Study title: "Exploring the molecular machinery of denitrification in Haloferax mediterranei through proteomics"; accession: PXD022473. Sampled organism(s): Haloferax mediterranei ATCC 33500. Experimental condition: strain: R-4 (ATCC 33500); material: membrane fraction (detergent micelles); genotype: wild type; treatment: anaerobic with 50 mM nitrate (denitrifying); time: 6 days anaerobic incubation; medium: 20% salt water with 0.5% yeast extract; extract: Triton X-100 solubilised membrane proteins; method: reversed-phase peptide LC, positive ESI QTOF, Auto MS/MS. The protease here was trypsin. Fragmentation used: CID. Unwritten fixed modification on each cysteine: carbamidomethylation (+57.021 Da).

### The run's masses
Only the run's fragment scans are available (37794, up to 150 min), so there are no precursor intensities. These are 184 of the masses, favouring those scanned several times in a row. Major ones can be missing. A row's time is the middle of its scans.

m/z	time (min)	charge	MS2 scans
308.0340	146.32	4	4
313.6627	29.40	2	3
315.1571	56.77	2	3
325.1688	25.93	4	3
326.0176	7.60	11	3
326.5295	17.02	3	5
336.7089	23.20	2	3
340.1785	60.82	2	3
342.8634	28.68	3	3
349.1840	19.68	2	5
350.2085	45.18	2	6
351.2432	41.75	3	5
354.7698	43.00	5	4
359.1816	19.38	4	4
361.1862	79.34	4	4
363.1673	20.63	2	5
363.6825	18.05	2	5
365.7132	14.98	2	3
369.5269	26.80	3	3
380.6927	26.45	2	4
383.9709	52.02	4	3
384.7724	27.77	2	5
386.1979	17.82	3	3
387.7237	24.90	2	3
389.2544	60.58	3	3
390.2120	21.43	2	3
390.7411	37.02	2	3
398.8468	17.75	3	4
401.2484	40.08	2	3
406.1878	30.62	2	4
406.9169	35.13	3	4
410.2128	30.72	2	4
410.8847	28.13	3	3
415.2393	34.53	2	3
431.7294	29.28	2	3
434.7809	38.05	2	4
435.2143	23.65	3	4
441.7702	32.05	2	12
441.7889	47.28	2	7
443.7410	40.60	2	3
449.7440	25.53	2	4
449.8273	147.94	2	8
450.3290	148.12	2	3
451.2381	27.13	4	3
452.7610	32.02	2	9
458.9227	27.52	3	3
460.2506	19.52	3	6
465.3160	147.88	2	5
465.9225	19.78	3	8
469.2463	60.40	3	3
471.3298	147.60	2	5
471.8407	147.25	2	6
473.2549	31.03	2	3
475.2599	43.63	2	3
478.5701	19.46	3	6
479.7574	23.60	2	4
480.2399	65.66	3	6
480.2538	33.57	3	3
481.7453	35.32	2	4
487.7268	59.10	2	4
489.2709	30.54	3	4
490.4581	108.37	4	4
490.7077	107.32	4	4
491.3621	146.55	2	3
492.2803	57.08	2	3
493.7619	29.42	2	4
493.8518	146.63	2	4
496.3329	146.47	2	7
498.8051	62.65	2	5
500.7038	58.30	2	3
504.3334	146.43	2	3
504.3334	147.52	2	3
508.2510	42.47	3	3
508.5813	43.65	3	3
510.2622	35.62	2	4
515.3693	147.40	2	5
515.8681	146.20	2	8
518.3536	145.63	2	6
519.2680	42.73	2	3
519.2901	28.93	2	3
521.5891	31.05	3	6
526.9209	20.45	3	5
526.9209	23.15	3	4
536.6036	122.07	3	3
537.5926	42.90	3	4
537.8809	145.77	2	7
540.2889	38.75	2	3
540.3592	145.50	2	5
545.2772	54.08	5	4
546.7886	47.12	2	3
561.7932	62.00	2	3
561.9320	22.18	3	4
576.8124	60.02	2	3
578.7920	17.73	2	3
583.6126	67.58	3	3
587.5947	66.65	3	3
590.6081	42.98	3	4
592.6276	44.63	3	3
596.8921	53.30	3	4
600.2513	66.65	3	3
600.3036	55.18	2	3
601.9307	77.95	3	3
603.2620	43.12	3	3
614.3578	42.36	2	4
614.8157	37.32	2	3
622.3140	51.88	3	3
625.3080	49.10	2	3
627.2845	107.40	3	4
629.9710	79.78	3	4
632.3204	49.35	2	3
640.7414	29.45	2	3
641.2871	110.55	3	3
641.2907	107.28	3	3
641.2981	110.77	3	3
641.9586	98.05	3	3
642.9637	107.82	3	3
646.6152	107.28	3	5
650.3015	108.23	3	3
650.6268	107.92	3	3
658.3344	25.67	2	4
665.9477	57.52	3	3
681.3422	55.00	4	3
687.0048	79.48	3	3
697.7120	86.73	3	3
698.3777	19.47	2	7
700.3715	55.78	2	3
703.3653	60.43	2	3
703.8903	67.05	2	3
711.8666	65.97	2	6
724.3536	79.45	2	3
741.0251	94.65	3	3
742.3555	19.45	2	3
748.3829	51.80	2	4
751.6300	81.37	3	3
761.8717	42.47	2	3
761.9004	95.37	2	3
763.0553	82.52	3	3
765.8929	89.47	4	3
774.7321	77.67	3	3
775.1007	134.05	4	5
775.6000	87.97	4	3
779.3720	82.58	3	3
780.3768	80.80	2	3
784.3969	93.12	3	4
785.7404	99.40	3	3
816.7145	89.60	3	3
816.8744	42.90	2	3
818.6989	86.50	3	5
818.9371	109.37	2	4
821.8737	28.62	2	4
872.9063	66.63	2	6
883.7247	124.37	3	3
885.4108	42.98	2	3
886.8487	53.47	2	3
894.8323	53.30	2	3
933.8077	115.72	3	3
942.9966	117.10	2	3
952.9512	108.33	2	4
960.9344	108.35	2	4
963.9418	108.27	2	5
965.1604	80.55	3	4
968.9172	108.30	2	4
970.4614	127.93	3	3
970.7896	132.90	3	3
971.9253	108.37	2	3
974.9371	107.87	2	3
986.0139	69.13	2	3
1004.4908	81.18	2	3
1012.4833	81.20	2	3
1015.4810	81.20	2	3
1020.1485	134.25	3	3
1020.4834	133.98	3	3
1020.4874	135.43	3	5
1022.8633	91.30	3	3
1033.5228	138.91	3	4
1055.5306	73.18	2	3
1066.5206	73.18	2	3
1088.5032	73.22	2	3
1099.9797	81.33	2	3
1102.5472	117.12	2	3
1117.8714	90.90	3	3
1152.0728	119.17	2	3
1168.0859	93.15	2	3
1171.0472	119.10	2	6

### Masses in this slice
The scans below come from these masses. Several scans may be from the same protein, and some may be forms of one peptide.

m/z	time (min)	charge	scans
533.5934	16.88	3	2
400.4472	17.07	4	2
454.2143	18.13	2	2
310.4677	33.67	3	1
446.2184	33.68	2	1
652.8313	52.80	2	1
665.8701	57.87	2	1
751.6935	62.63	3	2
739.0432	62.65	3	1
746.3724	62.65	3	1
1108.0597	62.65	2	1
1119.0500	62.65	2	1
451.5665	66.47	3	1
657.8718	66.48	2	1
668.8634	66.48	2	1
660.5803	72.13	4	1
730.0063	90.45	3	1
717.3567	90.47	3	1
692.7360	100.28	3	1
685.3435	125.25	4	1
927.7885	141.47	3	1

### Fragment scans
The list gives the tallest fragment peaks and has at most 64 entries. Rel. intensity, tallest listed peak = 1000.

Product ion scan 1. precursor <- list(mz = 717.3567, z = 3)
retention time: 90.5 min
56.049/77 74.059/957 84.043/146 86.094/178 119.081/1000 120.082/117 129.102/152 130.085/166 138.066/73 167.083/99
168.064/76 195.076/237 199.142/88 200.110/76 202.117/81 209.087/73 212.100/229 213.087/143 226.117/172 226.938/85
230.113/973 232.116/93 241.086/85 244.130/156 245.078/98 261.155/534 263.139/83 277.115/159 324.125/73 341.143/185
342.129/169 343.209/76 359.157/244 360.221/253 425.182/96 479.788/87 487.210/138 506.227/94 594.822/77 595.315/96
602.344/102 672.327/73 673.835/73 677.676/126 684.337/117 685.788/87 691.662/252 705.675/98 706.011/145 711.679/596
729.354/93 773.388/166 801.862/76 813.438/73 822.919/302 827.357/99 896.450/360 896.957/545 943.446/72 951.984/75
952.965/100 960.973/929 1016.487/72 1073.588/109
Call: TQEFVDELDDKLDEIVNK
Match confidence: 99%
What each peak is:
74.059 y1 2+
84.043 imm(E-H2O)
86.094 imm(L/I)
120.082 imm(F)
129.102 y1-H2O
130.085 y1-NH3
202.117 a2
212.100 b2-H2O
213.087 b2-NH3
230.113 b2
244.130 y2-NH3
245.078 int. DE
261.155 y2
341.143 b3-H2O
342.129 b3-NH3
359.157 b3
360.221 y3
479.788 y8 2+
506.227 b4
602.344 y5
711.679 p-NH3 3+
773.388 y13 2+
813.438 y7-NH3
822.919 y14 2+
896.450 y15 2+
896.957 y15 2+ iso1
951.984 y16-H2O 2+
960.973 y16 2+
1016.487 y17-NH3 2+
1073.588 y9

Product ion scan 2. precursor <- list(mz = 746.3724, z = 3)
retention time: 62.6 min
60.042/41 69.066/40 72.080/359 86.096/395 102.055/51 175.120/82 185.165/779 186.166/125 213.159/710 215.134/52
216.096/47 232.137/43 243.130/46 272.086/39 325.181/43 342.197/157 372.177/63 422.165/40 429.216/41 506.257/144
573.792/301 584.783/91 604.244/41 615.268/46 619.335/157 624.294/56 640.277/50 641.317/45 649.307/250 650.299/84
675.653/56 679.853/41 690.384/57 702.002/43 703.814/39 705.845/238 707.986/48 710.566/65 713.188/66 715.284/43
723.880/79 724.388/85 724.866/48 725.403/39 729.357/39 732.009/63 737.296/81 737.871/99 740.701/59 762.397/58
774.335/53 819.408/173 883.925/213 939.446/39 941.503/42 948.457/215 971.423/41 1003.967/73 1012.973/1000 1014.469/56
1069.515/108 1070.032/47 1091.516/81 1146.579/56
Call: VLEEENLIEPSSQGAITTER and a sodium ion in place of a proton (+21.982 Da), position not fixed by the fragments
Match confidence: 90%
What each peak is:
72.080 imm(V)
86.096 imm(L/I)
102.055 imm(E)
175.120 y1
185.165 a2
213.159 b2
216.096 int. SQ
342.197 b3
372.177 int. LEE
506.257 y4
573.792 y11 2+
619.335 y5
649.307 y12 2+
675.653 y18 3+
690.384 y6
705.845 y13 2+
740.701 p-NH3 3+
762.397 y14 2+
819.408 y15 2+
883.925 y16 2+
939.446 y17-H2O 2+
948.457 y17 2+
1003.967 y18-H2O 2+
1012.973 y18 2+
1069.515 y19 2+
1091.516 b9
1146.579 y11

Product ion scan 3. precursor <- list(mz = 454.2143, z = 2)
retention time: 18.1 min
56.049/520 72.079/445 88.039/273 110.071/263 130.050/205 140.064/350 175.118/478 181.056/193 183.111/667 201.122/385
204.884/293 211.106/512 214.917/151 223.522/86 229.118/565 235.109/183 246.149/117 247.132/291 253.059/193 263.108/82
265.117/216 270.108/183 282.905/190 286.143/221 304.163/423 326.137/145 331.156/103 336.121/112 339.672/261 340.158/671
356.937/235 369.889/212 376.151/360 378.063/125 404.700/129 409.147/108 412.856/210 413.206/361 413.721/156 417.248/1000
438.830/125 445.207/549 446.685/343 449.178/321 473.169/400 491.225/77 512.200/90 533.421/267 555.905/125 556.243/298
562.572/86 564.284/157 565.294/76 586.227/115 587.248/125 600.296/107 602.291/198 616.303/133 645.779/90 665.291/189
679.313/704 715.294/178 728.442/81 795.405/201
Call: EVDM[Oxidation]LER
Match confidence: 98%
What each peak is:
72.079 imm(V)
88.039 imm(D)
175.118 y1
201.122 a2
211.106 b2-H2O
229.118 b2
304.163 y2
326.137 b3-H2O
331.156 y5-H2O 2+
340.158 y5 2+
417.248 y3
445.207 p-H2O 2+
473.169 b4-H2O
564.284 y4
679.313 y5
715.294 b6-H2O

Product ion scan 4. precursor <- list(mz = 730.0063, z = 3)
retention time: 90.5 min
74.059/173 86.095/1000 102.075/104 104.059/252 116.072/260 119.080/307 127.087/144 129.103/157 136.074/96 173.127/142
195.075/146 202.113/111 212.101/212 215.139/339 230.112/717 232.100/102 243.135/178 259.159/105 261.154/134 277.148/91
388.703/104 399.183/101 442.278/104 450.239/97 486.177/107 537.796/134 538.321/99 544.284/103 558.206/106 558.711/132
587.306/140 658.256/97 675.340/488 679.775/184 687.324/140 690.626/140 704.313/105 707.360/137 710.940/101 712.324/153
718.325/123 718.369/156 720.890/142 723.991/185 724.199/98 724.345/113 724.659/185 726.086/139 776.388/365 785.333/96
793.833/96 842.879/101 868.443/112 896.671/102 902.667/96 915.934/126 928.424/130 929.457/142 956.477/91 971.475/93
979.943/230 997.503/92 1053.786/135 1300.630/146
Call: TQEFVDELDDKLDEIVNK with a calcium ion in place of two protons (+37.947 Da) (unlocalised)
Match confidence: 35%
Alternatives: another sequence or form, probability 65%
What each peak is:
74.059 y1 2+
86.095 imm(L/I)
129.103 y1-H2O
212.101 b2-H2O
230.112 b2
261.154 y2
679.775 b11 2+
723.991 p-H2O 3+
793.833 b13 2+
979.943 y16 2+

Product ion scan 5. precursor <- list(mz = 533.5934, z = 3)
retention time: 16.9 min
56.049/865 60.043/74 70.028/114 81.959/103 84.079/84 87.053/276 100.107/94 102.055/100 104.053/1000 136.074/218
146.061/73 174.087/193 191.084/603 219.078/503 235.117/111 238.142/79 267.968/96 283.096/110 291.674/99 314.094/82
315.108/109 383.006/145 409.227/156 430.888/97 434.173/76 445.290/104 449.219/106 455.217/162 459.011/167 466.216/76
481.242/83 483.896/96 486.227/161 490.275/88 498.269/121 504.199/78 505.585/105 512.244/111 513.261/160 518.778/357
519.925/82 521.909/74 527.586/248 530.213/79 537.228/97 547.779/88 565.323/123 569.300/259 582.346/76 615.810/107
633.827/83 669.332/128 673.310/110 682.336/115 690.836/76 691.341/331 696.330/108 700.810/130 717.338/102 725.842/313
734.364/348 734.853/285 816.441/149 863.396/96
Call: MSNETGYPHHK[Carbamyl]VR
Match confidence: 90%
What each peak is:
102.055 imm(E)
104.053 imm(M)
136.074 imm(Y)
191.084 a2
219.078 b2
291.674 y4 2+
315.108 b3-H2O
445.290 y3
518.778 y8 2+
527.586 p-H2O 3+
565.323 y4-NH3
569.300 y9 2+
582.346 y4
633.827 y10 2+
682.336 y11-NH3 2+
690.836 y11 2+
725.842 y12-NH3 2+
734.364 y12 2+

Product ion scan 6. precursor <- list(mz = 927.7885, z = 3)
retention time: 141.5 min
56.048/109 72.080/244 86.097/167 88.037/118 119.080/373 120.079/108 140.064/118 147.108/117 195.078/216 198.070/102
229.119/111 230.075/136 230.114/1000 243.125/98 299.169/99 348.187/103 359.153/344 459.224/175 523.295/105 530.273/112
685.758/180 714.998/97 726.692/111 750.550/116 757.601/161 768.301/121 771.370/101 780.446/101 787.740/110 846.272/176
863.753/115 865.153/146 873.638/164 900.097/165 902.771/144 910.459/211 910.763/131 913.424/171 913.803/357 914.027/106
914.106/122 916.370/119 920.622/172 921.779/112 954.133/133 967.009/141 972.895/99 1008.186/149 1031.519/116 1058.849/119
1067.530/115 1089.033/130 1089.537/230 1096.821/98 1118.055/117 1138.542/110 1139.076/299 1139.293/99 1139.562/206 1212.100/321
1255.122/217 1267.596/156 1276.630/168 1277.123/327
Call: TQEFVDELDDKLDEIVNKLESMK[Carbamyl]
Match confidence: 40%
Alternatives: another sequence or form, probability 60%
What each peak is:
72.080 imm(V)
86.097 imm(L/I)
120.079 imm(F)
230.114 b2
359.153 b3
910.459 y15 2+
921.779 p-H2O 3+
967.009 y16 2+
1031.519 y17 2+
1089.033 y18 2+
1089.537 y18 2+ iso1
1212.100 y20 2+
1267.596 y21-H2O 2+
1276.630 y21 2+
1277.123 y21 2+ iso1

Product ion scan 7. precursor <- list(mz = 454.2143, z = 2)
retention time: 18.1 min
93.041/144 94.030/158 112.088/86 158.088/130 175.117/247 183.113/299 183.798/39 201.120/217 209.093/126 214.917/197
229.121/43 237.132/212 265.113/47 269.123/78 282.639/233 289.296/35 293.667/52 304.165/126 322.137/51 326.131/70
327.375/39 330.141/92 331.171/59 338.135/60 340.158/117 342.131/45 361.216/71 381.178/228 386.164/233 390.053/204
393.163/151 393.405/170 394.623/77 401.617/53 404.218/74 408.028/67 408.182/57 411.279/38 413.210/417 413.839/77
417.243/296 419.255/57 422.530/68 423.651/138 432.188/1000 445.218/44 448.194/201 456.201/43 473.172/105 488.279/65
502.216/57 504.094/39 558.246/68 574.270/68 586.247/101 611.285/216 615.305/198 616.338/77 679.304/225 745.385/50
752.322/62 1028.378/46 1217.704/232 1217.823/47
The same precursor as scan 3 and at about the same time. Recurring here: scan 3's b2, y1, y2, y3, y5 and y5 2+.
Call: EVDM[Oxidation]LER
Match confidence: 95%
What each peak is:
158.088 y1-NH3
175.117 y1
201.120 a2
229.121 b2
282.639 y4 2+
304.165 y2
326.131 b3-H2O
340.158 y5 2+
381.178 y6-NH3 2+
417.243 y3
473.172 b4-H2O
586.247 b5-H2O
615.305 y5-CH4SO
679.304 y5

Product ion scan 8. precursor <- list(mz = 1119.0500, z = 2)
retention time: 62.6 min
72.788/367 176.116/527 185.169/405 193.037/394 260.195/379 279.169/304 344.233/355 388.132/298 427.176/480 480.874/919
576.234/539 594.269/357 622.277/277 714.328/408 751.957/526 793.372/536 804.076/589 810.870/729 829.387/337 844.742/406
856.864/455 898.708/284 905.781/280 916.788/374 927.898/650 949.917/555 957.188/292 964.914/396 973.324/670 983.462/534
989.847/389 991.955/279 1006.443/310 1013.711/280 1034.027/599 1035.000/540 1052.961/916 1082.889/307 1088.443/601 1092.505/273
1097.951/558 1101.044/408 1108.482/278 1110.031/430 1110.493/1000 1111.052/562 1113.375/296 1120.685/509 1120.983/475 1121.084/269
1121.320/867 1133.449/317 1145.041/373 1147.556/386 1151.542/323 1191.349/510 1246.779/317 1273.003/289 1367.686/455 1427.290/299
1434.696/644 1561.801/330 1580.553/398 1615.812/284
Call: VLEEENLIEPSSQGAITTER and a sodium ion in place of a proton (+21.982 Da), position not fixed by the fragments
Match confidence: 40%
Alternatives: another sequence or form, probability 60%
What each peak is:
622.277 b5
1110.031 p-H2O 2+
1615.812 y15

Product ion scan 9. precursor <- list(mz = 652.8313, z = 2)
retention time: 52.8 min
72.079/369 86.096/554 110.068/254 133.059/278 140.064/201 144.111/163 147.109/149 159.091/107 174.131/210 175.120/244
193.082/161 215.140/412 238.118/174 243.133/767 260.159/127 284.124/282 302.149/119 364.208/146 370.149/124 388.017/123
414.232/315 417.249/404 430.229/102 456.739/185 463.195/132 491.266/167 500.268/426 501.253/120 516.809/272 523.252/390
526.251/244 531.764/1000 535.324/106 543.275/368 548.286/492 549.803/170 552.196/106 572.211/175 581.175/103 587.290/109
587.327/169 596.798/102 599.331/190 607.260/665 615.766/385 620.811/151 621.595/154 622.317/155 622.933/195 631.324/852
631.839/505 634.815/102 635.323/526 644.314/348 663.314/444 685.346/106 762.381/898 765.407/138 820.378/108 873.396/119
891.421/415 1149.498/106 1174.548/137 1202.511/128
Call: LEK[Carbamyl]EVDMLER
Match confidence: 90%
What each peak is:
72.079 imm(V)
86.096 imm(L/I)
175.120 y1
215.140 a2
243.133 b2
414.232 b3
417.249 y3
501.253 b8 2+
523.252 y8-NH3 2+
526.251 b4-NH3
531.764 y8 2+
543.275 b4
548.286 y4
587.290 y9-H2O 2+
644.314 p-NH3 2+
663.314 y5
762.381 y6
891.421 y7
1174.548 y9-NH3

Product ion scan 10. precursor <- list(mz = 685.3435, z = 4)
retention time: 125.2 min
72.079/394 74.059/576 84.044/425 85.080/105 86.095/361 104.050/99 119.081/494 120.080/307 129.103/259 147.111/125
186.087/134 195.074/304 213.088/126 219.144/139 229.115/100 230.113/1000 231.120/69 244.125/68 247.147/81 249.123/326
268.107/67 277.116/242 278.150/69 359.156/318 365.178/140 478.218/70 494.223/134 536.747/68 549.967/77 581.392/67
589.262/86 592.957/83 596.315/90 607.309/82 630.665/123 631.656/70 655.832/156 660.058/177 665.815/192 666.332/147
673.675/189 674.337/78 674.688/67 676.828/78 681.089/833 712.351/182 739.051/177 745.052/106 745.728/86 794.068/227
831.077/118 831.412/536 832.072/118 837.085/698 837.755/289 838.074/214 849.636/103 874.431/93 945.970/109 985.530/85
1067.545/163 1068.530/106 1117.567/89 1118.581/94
Compared with scan 1, this peptide measures about 588.30 Da heavier. The peaks in common include scan 1's b2, b3 and y1 2+. Shifted by that mass, divided by the ion's charge: that scan's y13 2+ to 1067.545 (y18 2+ here).
Call: TQEFVDELDDKLDEIVNKLESMK
Match confidence: 90%
What each peak is:
72.079 imm(V)
74.059 y1 2+
84.044 imm(E-H2O)
86.095 imm(L/I)
104.050 imm(M)
120.080 imm(F)
147.111 y1
213.088 b2-NH3
229.115 int. LD
230.113 b2
249.123 int. EF-CO
277.116 int. EF
278.150 y2
359.156 b3
494.223 y4
607.309 y5
630.665 y16 3+
673.675 y17 3+
681.089 p-NH3 4+
745.052 y19 3+
794.068 y20 3+
837.085 y21 3+
1067.545 y18 2+

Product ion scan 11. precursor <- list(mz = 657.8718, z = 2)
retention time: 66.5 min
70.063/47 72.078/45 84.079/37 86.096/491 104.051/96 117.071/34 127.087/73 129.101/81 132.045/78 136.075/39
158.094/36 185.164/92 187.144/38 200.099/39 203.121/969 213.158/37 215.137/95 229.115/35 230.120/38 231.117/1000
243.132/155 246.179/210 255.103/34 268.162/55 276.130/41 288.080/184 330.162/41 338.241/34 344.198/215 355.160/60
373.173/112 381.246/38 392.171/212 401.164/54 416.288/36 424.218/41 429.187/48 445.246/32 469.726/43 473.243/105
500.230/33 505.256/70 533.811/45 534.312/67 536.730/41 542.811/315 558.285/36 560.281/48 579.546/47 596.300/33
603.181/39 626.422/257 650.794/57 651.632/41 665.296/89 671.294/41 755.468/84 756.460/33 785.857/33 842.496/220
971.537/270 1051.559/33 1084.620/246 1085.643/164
Call: MVIESEPIGIVK
Match confidence: 99%
What each peak is:
70.063 imm(P)
72.078 imm(V)
84.079 imm(K-NH3)
86.096 imm(L/I)
104.051 imm(M)
129.101 y1-H2O
185.164 int. VI-CO
203.121 a2
213.158 int. VI
215.137 int. IE-CO
231.117 b2
243.132 int. IE
246.179 y2
344.198 b3
381.246 int. PIGI
416.288 y4
445.246 a4
473.243 b4
533.811 y10-H2O 2+
534.312 y10-NH3 2+
542.811 y10 2+
560.281 b5
626.422 y6
671.294 b6-H2O
755.468 y7
842.496 y8
971.537 y9
1051.559 b10-H2O
1084.620 y10

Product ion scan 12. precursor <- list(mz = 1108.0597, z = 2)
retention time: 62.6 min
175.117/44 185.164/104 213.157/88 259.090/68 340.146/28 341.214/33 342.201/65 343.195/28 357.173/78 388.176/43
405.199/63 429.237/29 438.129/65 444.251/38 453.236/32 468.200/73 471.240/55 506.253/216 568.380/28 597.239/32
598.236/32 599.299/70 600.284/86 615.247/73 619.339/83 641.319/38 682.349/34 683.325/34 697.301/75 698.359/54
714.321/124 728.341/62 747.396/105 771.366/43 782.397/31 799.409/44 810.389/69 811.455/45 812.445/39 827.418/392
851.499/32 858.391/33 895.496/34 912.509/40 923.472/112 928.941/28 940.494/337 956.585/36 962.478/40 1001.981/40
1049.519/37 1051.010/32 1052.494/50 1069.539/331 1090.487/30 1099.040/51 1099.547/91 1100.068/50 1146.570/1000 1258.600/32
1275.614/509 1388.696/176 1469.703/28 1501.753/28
Compared with scan 2, this peptide measures about 21.99 Da lighter. Shared peaks include scan 2's b2, b3, y1, y4, y5 and y11. Moved by the same mass, divided by the ion's charge: that scan's b9 to 1069.539, y18 2+ to 1001.981.
Call: VLEEENLIEPSSQGAITTER
Match confidence: 99%
What each peak is:
175.117 y1
185.164 a2
213.157 b2
259.090 int. EE
341.214 int. NLI
342.201 b3
343.195 int. GAIT
357.173 int. ENL
388.176 y3-NH3
453.236 b4-H2O
471.240 b4
506.253 y4
600.284 b5
619.339 y5
697.301 b6-NH3
714.321 b6
747.396 y7
799.409 y15-H2O 2+
810.389 b7-NH3
827.418 b7
923.472 b8-NH3
928.941 y17-NH3 2+
940.494 b8
962.478 y9
1001.981 y18 2+
1049.519 y10
1069.539 b9
1099.040 p-H2O 2+
1099.547 p-NH3 2+
1146.570 y11
1258.600 y12-NH3
1275.614 y12
1388.696 y13

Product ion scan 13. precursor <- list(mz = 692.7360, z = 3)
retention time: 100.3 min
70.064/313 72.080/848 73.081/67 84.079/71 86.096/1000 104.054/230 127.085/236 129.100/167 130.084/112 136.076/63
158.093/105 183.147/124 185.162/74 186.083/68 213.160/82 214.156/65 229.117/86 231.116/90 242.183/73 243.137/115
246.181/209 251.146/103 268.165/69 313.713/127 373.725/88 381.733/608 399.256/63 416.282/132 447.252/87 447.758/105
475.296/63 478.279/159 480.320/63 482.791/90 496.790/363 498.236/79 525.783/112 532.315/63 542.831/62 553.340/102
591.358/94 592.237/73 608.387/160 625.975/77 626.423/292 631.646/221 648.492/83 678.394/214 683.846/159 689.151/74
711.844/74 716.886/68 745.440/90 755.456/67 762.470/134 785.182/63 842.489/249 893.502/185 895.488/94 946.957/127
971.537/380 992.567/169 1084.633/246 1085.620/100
Relative to scan 11, this peptide measures about 761.46 Da heavier. Shared peaks include scan 11's y2, y4, y6, y7, y8, y9 and y10. Moved by the same mass: scan 11's b2 to 992.567 (b8 here).
Call: HLQVLK[Carbamyl]MVIESEPIGIVK
Match confidence: 90%
What each peak is:
70.064 imm(P)
72.080 imm(V)
86.096 imm(L/I)
104.054 imm(M)
185.162 int. VL-CO
213.160 int. VL
231.116 int. MV
246.181 y2
251.146 b2
268.165 int. PIG
313.713 y6 2+
381.733 b6 2+
399.256 y4-NH3
416.282 y4
447.252 b7 2+
478.279 b4
480.320 int. PIGIV
496.790 b8 2+
553.340 b9 2+
591.358 b5
626.423 y6
716.886 b12-H2O 2+
745.440 b6-NH3
755.456 y7
762.470 b6
842.489 y8
893.502 b7
971.537 y9
992.567 b8
1084.633 y10

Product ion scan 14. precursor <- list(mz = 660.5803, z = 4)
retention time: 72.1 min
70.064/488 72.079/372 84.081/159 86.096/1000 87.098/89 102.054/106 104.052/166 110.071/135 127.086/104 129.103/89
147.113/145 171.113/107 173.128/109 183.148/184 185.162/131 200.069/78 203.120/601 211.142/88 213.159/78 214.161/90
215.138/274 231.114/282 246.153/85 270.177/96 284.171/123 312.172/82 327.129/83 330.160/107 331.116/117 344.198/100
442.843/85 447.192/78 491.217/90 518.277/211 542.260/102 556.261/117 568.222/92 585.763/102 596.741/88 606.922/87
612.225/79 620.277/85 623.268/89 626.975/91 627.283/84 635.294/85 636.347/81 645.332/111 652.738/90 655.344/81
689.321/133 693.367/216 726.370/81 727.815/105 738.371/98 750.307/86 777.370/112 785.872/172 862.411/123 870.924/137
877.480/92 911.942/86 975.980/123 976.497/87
Call: MVIESEPIGIVK[Carbamyl]MSNETGYPHHK
Match confidence: 30%
Alternatives: another sequence or form, probability 70%
What each peak is:
70.064 imm(P)
72.079 imm(V)
84.081 imm(K-NH3)
86.096 imm(L/I)
87.098 imm(L/I) iso1
102.054 imm(E)
104.052 imm(M)
110.071 imm(H)
129.103 y1-H2O
147.113 y1
171.113 int. IG
183.148 int. PI-CO
185.162 int. VI-CO
203.120 a2
211.142 int. PI
213.159 int. VI
231.114 b2
284.171 y2
344.198 b3
518.277 y4
542.260 b5-H2O
689.321 b6
727.815 y12-NH3 2+
738.371 y6
777.370 y13-NH3 2+
785.872 y13 2+
862.411 y15-NH3 2+
870.924 y15 2+
975.980 y17 2+

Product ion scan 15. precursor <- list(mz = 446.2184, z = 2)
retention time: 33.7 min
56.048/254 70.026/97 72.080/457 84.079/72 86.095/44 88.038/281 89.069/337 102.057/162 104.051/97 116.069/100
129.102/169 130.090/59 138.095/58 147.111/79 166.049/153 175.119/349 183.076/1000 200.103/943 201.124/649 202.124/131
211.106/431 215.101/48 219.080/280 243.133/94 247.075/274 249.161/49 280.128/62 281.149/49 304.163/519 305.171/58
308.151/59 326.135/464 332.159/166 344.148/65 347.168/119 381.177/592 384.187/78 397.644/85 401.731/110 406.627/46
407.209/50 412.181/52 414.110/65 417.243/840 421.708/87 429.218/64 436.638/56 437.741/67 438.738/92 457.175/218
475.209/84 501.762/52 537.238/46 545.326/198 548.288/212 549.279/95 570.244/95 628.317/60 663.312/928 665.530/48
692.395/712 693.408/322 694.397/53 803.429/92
Compared with scan 3, this peptide measures about 15.99 Da lighter. Shared peaks include scan 3's y1, y2 and y3. Shifted by that mass, divided by the ion's charge: that scan's y4 to 548.288, y5 to 663.312, y5 2+ to 332.159.
Call: EVDMLER
Match confidence: 98%
What each peak is:
72.080 imm(V)
86.095 imm(L/I)
88.038 imm(D)
102.057 a1
104.051 imm(M)
175.119 y1
201.124 a2
202.124 a2 iso1
211.106 b2-H2O
215.101 int. VD
219.080 int. DM-CO
243.133 int. LE
247.075 int. DM
304.163 y2
326.135 b3-H2O
332.159 y5 2+
344.148 b3
417.243 y3
457.175 b4-H2O
548.288 y4
663.312 y5

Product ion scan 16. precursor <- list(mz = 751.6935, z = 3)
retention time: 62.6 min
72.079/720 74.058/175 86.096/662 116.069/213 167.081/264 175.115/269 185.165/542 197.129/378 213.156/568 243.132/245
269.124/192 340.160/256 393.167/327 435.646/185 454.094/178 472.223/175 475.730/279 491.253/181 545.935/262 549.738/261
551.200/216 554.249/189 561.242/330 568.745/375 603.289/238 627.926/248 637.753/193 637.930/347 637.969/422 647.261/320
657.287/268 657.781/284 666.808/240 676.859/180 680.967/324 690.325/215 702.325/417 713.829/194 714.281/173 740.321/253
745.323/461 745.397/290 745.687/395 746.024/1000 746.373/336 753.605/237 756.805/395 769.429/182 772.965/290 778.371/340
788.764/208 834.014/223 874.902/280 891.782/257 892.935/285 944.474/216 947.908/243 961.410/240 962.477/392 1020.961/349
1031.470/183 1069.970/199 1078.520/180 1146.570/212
Call: VLEEENLIEPSSQGAITTER plus a potassium ion in place of a proton (+37.956 Da), site not determined
Match confidence: 25%
Alternatives: another sequence or form, probability 75%
What each peak is:
72.079 imm(V)
74.058 imm(T)
86.096 imm(L/I)
185.165 a2
213.156 b2
657.287 y12 2+
713.829 y13 2+
745.687 p-H2O 3+
746.024 p-NH3 3+
944.474 y9-H2O
947.908 y17-NH3 2+
962.477 y9
1020.961 y18 2+
1146.570 y11

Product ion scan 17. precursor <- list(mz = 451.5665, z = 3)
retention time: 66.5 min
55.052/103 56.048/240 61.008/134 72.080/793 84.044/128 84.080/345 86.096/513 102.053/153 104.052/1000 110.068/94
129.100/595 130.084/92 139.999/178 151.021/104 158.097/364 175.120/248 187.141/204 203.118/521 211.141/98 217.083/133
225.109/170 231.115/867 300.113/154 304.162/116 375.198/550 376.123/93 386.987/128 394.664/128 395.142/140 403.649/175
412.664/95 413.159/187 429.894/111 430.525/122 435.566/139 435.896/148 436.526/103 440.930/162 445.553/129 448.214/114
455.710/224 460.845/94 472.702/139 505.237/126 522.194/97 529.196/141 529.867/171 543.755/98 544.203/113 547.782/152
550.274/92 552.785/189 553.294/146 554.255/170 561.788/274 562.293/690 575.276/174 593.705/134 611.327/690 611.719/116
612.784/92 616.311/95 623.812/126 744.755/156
Call: no peptide assigned

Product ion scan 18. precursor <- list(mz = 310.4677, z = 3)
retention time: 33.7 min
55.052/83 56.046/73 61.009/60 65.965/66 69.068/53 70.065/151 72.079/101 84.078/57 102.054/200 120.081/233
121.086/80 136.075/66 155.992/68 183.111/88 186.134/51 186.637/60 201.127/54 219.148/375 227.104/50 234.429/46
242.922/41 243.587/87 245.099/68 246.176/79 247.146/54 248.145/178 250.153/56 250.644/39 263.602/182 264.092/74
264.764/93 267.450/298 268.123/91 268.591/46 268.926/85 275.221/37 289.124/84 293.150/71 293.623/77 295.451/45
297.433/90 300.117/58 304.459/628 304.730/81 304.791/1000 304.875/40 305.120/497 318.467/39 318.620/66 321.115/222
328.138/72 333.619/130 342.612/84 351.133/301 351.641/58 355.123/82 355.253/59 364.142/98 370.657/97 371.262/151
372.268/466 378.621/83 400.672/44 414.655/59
Call: not identified

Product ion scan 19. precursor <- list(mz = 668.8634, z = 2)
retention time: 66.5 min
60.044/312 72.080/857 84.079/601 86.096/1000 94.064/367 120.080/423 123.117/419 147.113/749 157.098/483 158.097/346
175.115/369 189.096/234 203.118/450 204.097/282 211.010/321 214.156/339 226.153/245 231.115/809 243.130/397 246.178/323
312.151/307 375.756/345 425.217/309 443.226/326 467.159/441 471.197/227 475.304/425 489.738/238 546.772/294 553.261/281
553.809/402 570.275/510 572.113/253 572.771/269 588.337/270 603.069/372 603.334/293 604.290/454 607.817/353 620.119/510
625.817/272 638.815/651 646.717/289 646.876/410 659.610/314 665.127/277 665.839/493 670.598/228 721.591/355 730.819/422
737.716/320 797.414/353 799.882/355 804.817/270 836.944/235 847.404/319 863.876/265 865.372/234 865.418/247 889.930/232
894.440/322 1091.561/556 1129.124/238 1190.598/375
Call: none found

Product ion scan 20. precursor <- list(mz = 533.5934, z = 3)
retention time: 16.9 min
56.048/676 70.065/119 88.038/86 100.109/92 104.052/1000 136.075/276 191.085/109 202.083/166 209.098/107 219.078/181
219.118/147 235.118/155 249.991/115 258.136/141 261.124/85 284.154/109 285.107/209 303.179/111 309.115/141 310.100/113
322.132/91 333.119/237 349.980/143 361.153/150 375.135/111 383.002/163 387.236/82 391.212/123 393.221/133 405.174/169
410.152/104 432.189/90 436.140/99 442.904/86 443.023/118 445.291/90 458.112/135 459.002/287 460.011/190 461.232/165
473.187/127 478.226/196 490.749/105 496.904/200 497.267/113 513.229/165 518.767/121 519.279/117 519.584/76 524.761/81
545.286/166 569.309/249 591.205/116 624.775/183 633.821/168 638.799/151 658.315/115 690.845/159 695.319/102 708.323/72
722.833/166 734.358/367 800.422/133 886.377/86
Same precursor as scan 5 and at about the same time. Shared peaks include that scan's b2, y3, y8 2+, y9 2+, y10 2+, y11 2+ and y12 2+.
Call: MSNETGYPHHK[Carbamyl]VR
Match confidence: 85%
Alternatives: another sequence or form, probability 15%
What each peak is:
70.065 imm(P)
104.052 imm(M)
136.075 imm(Y)
191.085 a2
219.078 b2
333.119 b3
445.291 y3
518.767 y8 2+
569.309 y9 2+
633.821 y10 2+
690.845 y11 2+
734.358 y12 2+

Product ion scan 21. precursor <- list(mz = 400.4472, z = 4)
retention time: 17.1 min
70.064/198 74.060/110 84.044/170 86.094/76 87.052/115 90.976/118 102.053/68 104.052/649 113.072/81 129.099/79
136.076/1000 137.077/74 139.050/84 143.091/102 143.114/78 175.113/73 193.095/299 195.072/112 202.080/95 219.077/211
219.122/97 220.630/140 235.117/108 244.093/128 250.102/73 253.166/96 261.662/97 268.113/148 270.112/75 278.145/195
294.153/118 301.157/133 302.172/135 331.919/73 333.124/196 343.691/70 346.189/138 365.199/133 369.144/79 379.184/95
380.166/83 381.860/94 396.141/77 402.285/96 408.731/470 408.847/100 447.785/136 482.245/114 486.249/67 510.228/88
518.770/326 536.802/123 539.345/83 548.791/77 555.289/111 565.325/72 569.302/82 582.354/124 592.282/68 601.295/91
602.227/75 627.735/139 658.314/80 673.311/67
The same neutral mass as scan 5, in a different charge state and at about the same time. Recurring here: scan 5's b2, y4, y8 2+ and y9 2+.
Call: MSNETGYPHHK[Carbamyl]VR
Match confidence: 65%
Alternatives: another sequence or form, probability 35%
What each peak is:
70.064 imm(P)
74.060 imm(T)
84.044 imm(E-H2O)
104.052 imm(M)
136.076 imm(Y)
219.077 b2
333.124 b3
346.189 y8 3+
408.731 y6 2+
518.770 y8 2+
565.325 y4-NH3
569.302 y9 2+
582.354 y4
602.227 b6-H2O

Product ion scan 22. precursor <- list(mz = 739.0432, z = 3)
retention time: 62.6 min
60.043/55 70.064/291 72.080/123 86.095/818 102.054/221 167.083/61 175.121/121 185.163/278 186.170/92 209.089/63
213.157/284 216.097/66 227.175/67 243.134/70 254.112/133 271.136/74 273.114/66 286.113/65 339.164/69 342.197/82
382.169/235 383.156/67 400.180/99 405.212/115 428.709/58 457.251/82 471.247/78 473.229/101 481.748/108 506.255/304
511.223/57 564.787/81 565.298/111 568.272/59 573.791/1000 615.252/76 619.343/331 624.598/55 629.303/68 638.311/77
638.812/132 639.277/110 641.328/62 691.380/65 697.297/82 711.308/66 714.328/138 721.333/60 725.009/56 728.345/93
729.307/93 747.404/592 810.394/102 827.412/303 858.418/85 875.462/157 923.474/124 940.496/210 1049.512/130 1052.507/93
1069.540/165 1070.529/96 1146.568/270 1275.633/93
The same neutral mass as scan 12, at another charge and at about the same time. The peaks in common include that scan's b9, y1, y4, y5, y7, y10, y11 and y12.
Call: VLEEENLIEPSSQGAITTER
Match confidence: 99%
What each peak is:
70.064 imm(P)
72.080 imm(V)
86.095 imm(L/I)
102.054 imm(E)
175.121 y1
185.163 a2
213.157 b2
216.097 int. SQ
227.175 int. LI
243.134 int. LE
342.197 b3
400.180 int. PSSQ
405.212 y3
471.247 b4
473.229 y9-NH3 2+
481.748 y9 2+
506.255 y4
564.787 y11-H2O 2+
573.791 y11 2+
619.343 y5
629.303 y12-H2O 2+
638.311 y12 2+
697.297 b6-NH3
714.328 b6
747.404 y7
810.394 b7-NH3
827.412 b7
858.418 y8-NH3
875.462 y8
923.474 b8-NH3
940.496 b8
1049.512 y10
1052.507 b9-NH3
1069.540 b9
1146.568 y11
1275.633 y12

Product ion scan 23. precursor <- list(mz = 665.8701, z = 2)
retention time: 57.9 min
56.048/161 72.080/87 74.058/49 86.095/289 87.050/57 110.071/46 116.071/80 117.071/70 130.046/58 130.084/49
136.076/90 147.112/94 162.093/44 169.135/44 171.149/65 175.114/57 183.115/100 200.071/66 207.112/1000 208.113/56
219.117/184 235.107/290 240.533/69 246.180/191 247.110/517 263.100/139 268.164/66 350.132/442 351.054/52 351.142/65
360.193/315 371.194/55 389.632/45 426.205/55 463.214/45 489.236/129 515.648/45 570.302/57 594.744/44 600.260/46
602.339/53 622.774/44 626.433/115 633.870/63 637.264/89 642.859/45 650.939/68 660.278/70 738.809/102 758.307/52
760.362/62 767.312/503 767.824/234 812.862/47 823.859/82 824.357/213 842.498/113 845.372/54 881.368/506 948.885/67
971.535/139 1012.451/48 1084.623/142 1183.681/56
Against scan 11, the neutral mass is about 16.00 Da heavier. Recurring here: scan 11's y2, y8, y9 and y10. Shifted by that mass: scan 11's b2 to 247.110, b3 to 360.193, b4 to 489.236.
Call: M[Oxidation]VIESEPIGIVK
Match confidence: 99%
What each peak is:
72.080 imm(V)
86.095 imm(L/I)
147.112 y1
219.117 a2
246.180 y2
247.110 b2
268.164 int. PIG
360.193 b3
489.236 b4
633.870 p-CH4SO 2+
842.498 y8
971.535 y9
1084.623 y10
1183.681 y11
Likely also present: SFDIGYDGEDHHIM[Oxidation]SEK (3+), giving b2 235.107, b3 350.132, b4 463.214, y6 760.362, y8 1012.451

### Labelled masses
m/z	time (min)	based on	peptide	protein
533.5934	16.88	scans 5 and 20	MSNETGYPHHK[Carbamyl]VR	Transcriptional regulator (I3R3P7)
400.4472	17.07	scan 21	MSNETGYPHHK[Carbamyl]VR (uncertain)	Transcriptional regulator (I3R3P7), if the peptide is right
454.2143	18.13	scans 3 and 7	EVDM[Oxidation]LER	Transcriptional regulator (I3R3P7)
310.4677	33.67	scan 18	unknown	-
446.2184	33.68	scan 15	EVDMLER	Transcriptional regulator (I3R3P7)
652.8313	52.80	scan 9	LEK[Carbamyl]EVDMLER	Transcriptional regulator (I3R3P7)
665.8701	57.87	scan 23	M[Oxidation]VIESEPIGIVK	Transcriptional regulator (I3R3P7)
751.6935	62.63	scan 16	VLEEENLIEPSSQGAITTER with a potassium ion in place of a proton (+37.956 Da) (unlocalised) (only a guess)	Transcriptional regulator (I3R3P7), if the peptide is right
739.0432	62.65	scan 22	VLEEENLIEPSSQGAITTER	Transcriptional regulator (I3R3P7)
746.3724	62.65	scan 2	VLEEENLIEPSSQGAITTER with a sodium ion in place of a proton (+21.982 Da) (unlocalised)	Transcriptional regulator (I3R3P7)
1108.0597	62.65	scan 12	VLEEENLIEPSSQGAITTER	Transcriptional regulator (I3R3P7)
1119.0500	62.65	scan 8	VLEEENLIEPSSQGAITTER and a sodium ion in place of a proton (+21.982 Da), position not fixed by the fragments (only a guess)	Transcriptional regulator (I3R3P7), if the peptide is right
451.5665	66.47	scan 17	unknown	-
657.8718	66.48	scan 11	MVIESEPIGIVK	Transcriptional regulator (I3R3P7)
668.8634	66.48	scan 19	unknown	-
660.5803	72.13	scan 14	MVIESEPIGIVK[Carbamyl]MSNETGYPHHK (only a guess)	Transcriptional regulator (I3R3P7), if the peptide is right
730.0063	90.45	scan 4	TQEFVDELDDKLDEIVNK, carrying a calcium ion in place of two protons (+37.947 Da) at an undetermined site (only a guess)	Transcriptional regulator (I3R3P7), if the peptide is right
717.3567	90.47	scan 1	TQEFVDELDDKLDEIVNK	Transcriptional regulator (I3R3P7)
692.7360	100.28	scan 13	HLQVLK[Carbamyl]MVIESEPIGIVK	Transcriptional regulator (I3R3P7)
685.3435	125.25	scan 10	TQEFVDELDDKLDEIVNKLESMK	Transcriptional regulator (I3R3P7)
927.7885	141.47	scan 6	TQEFVDELDDKLDEIVNKLESMK[Carbamyl] (only a guess)	Transcriptional regulator (I3R3P7), if the peptide is right

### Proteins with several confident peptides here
- Scans 1, 2, 3, 5, 7, 9, 10, 11, 12, 13, 15, 20, 22 and 23: 8 peptides of Transcriptional regulator (HFX_1141, I3R3P7). These scans cover residues 5-45 and 50-92 of its 101 residues. Scans 4, 6, 8, 14, 16 and 21 may belong here too.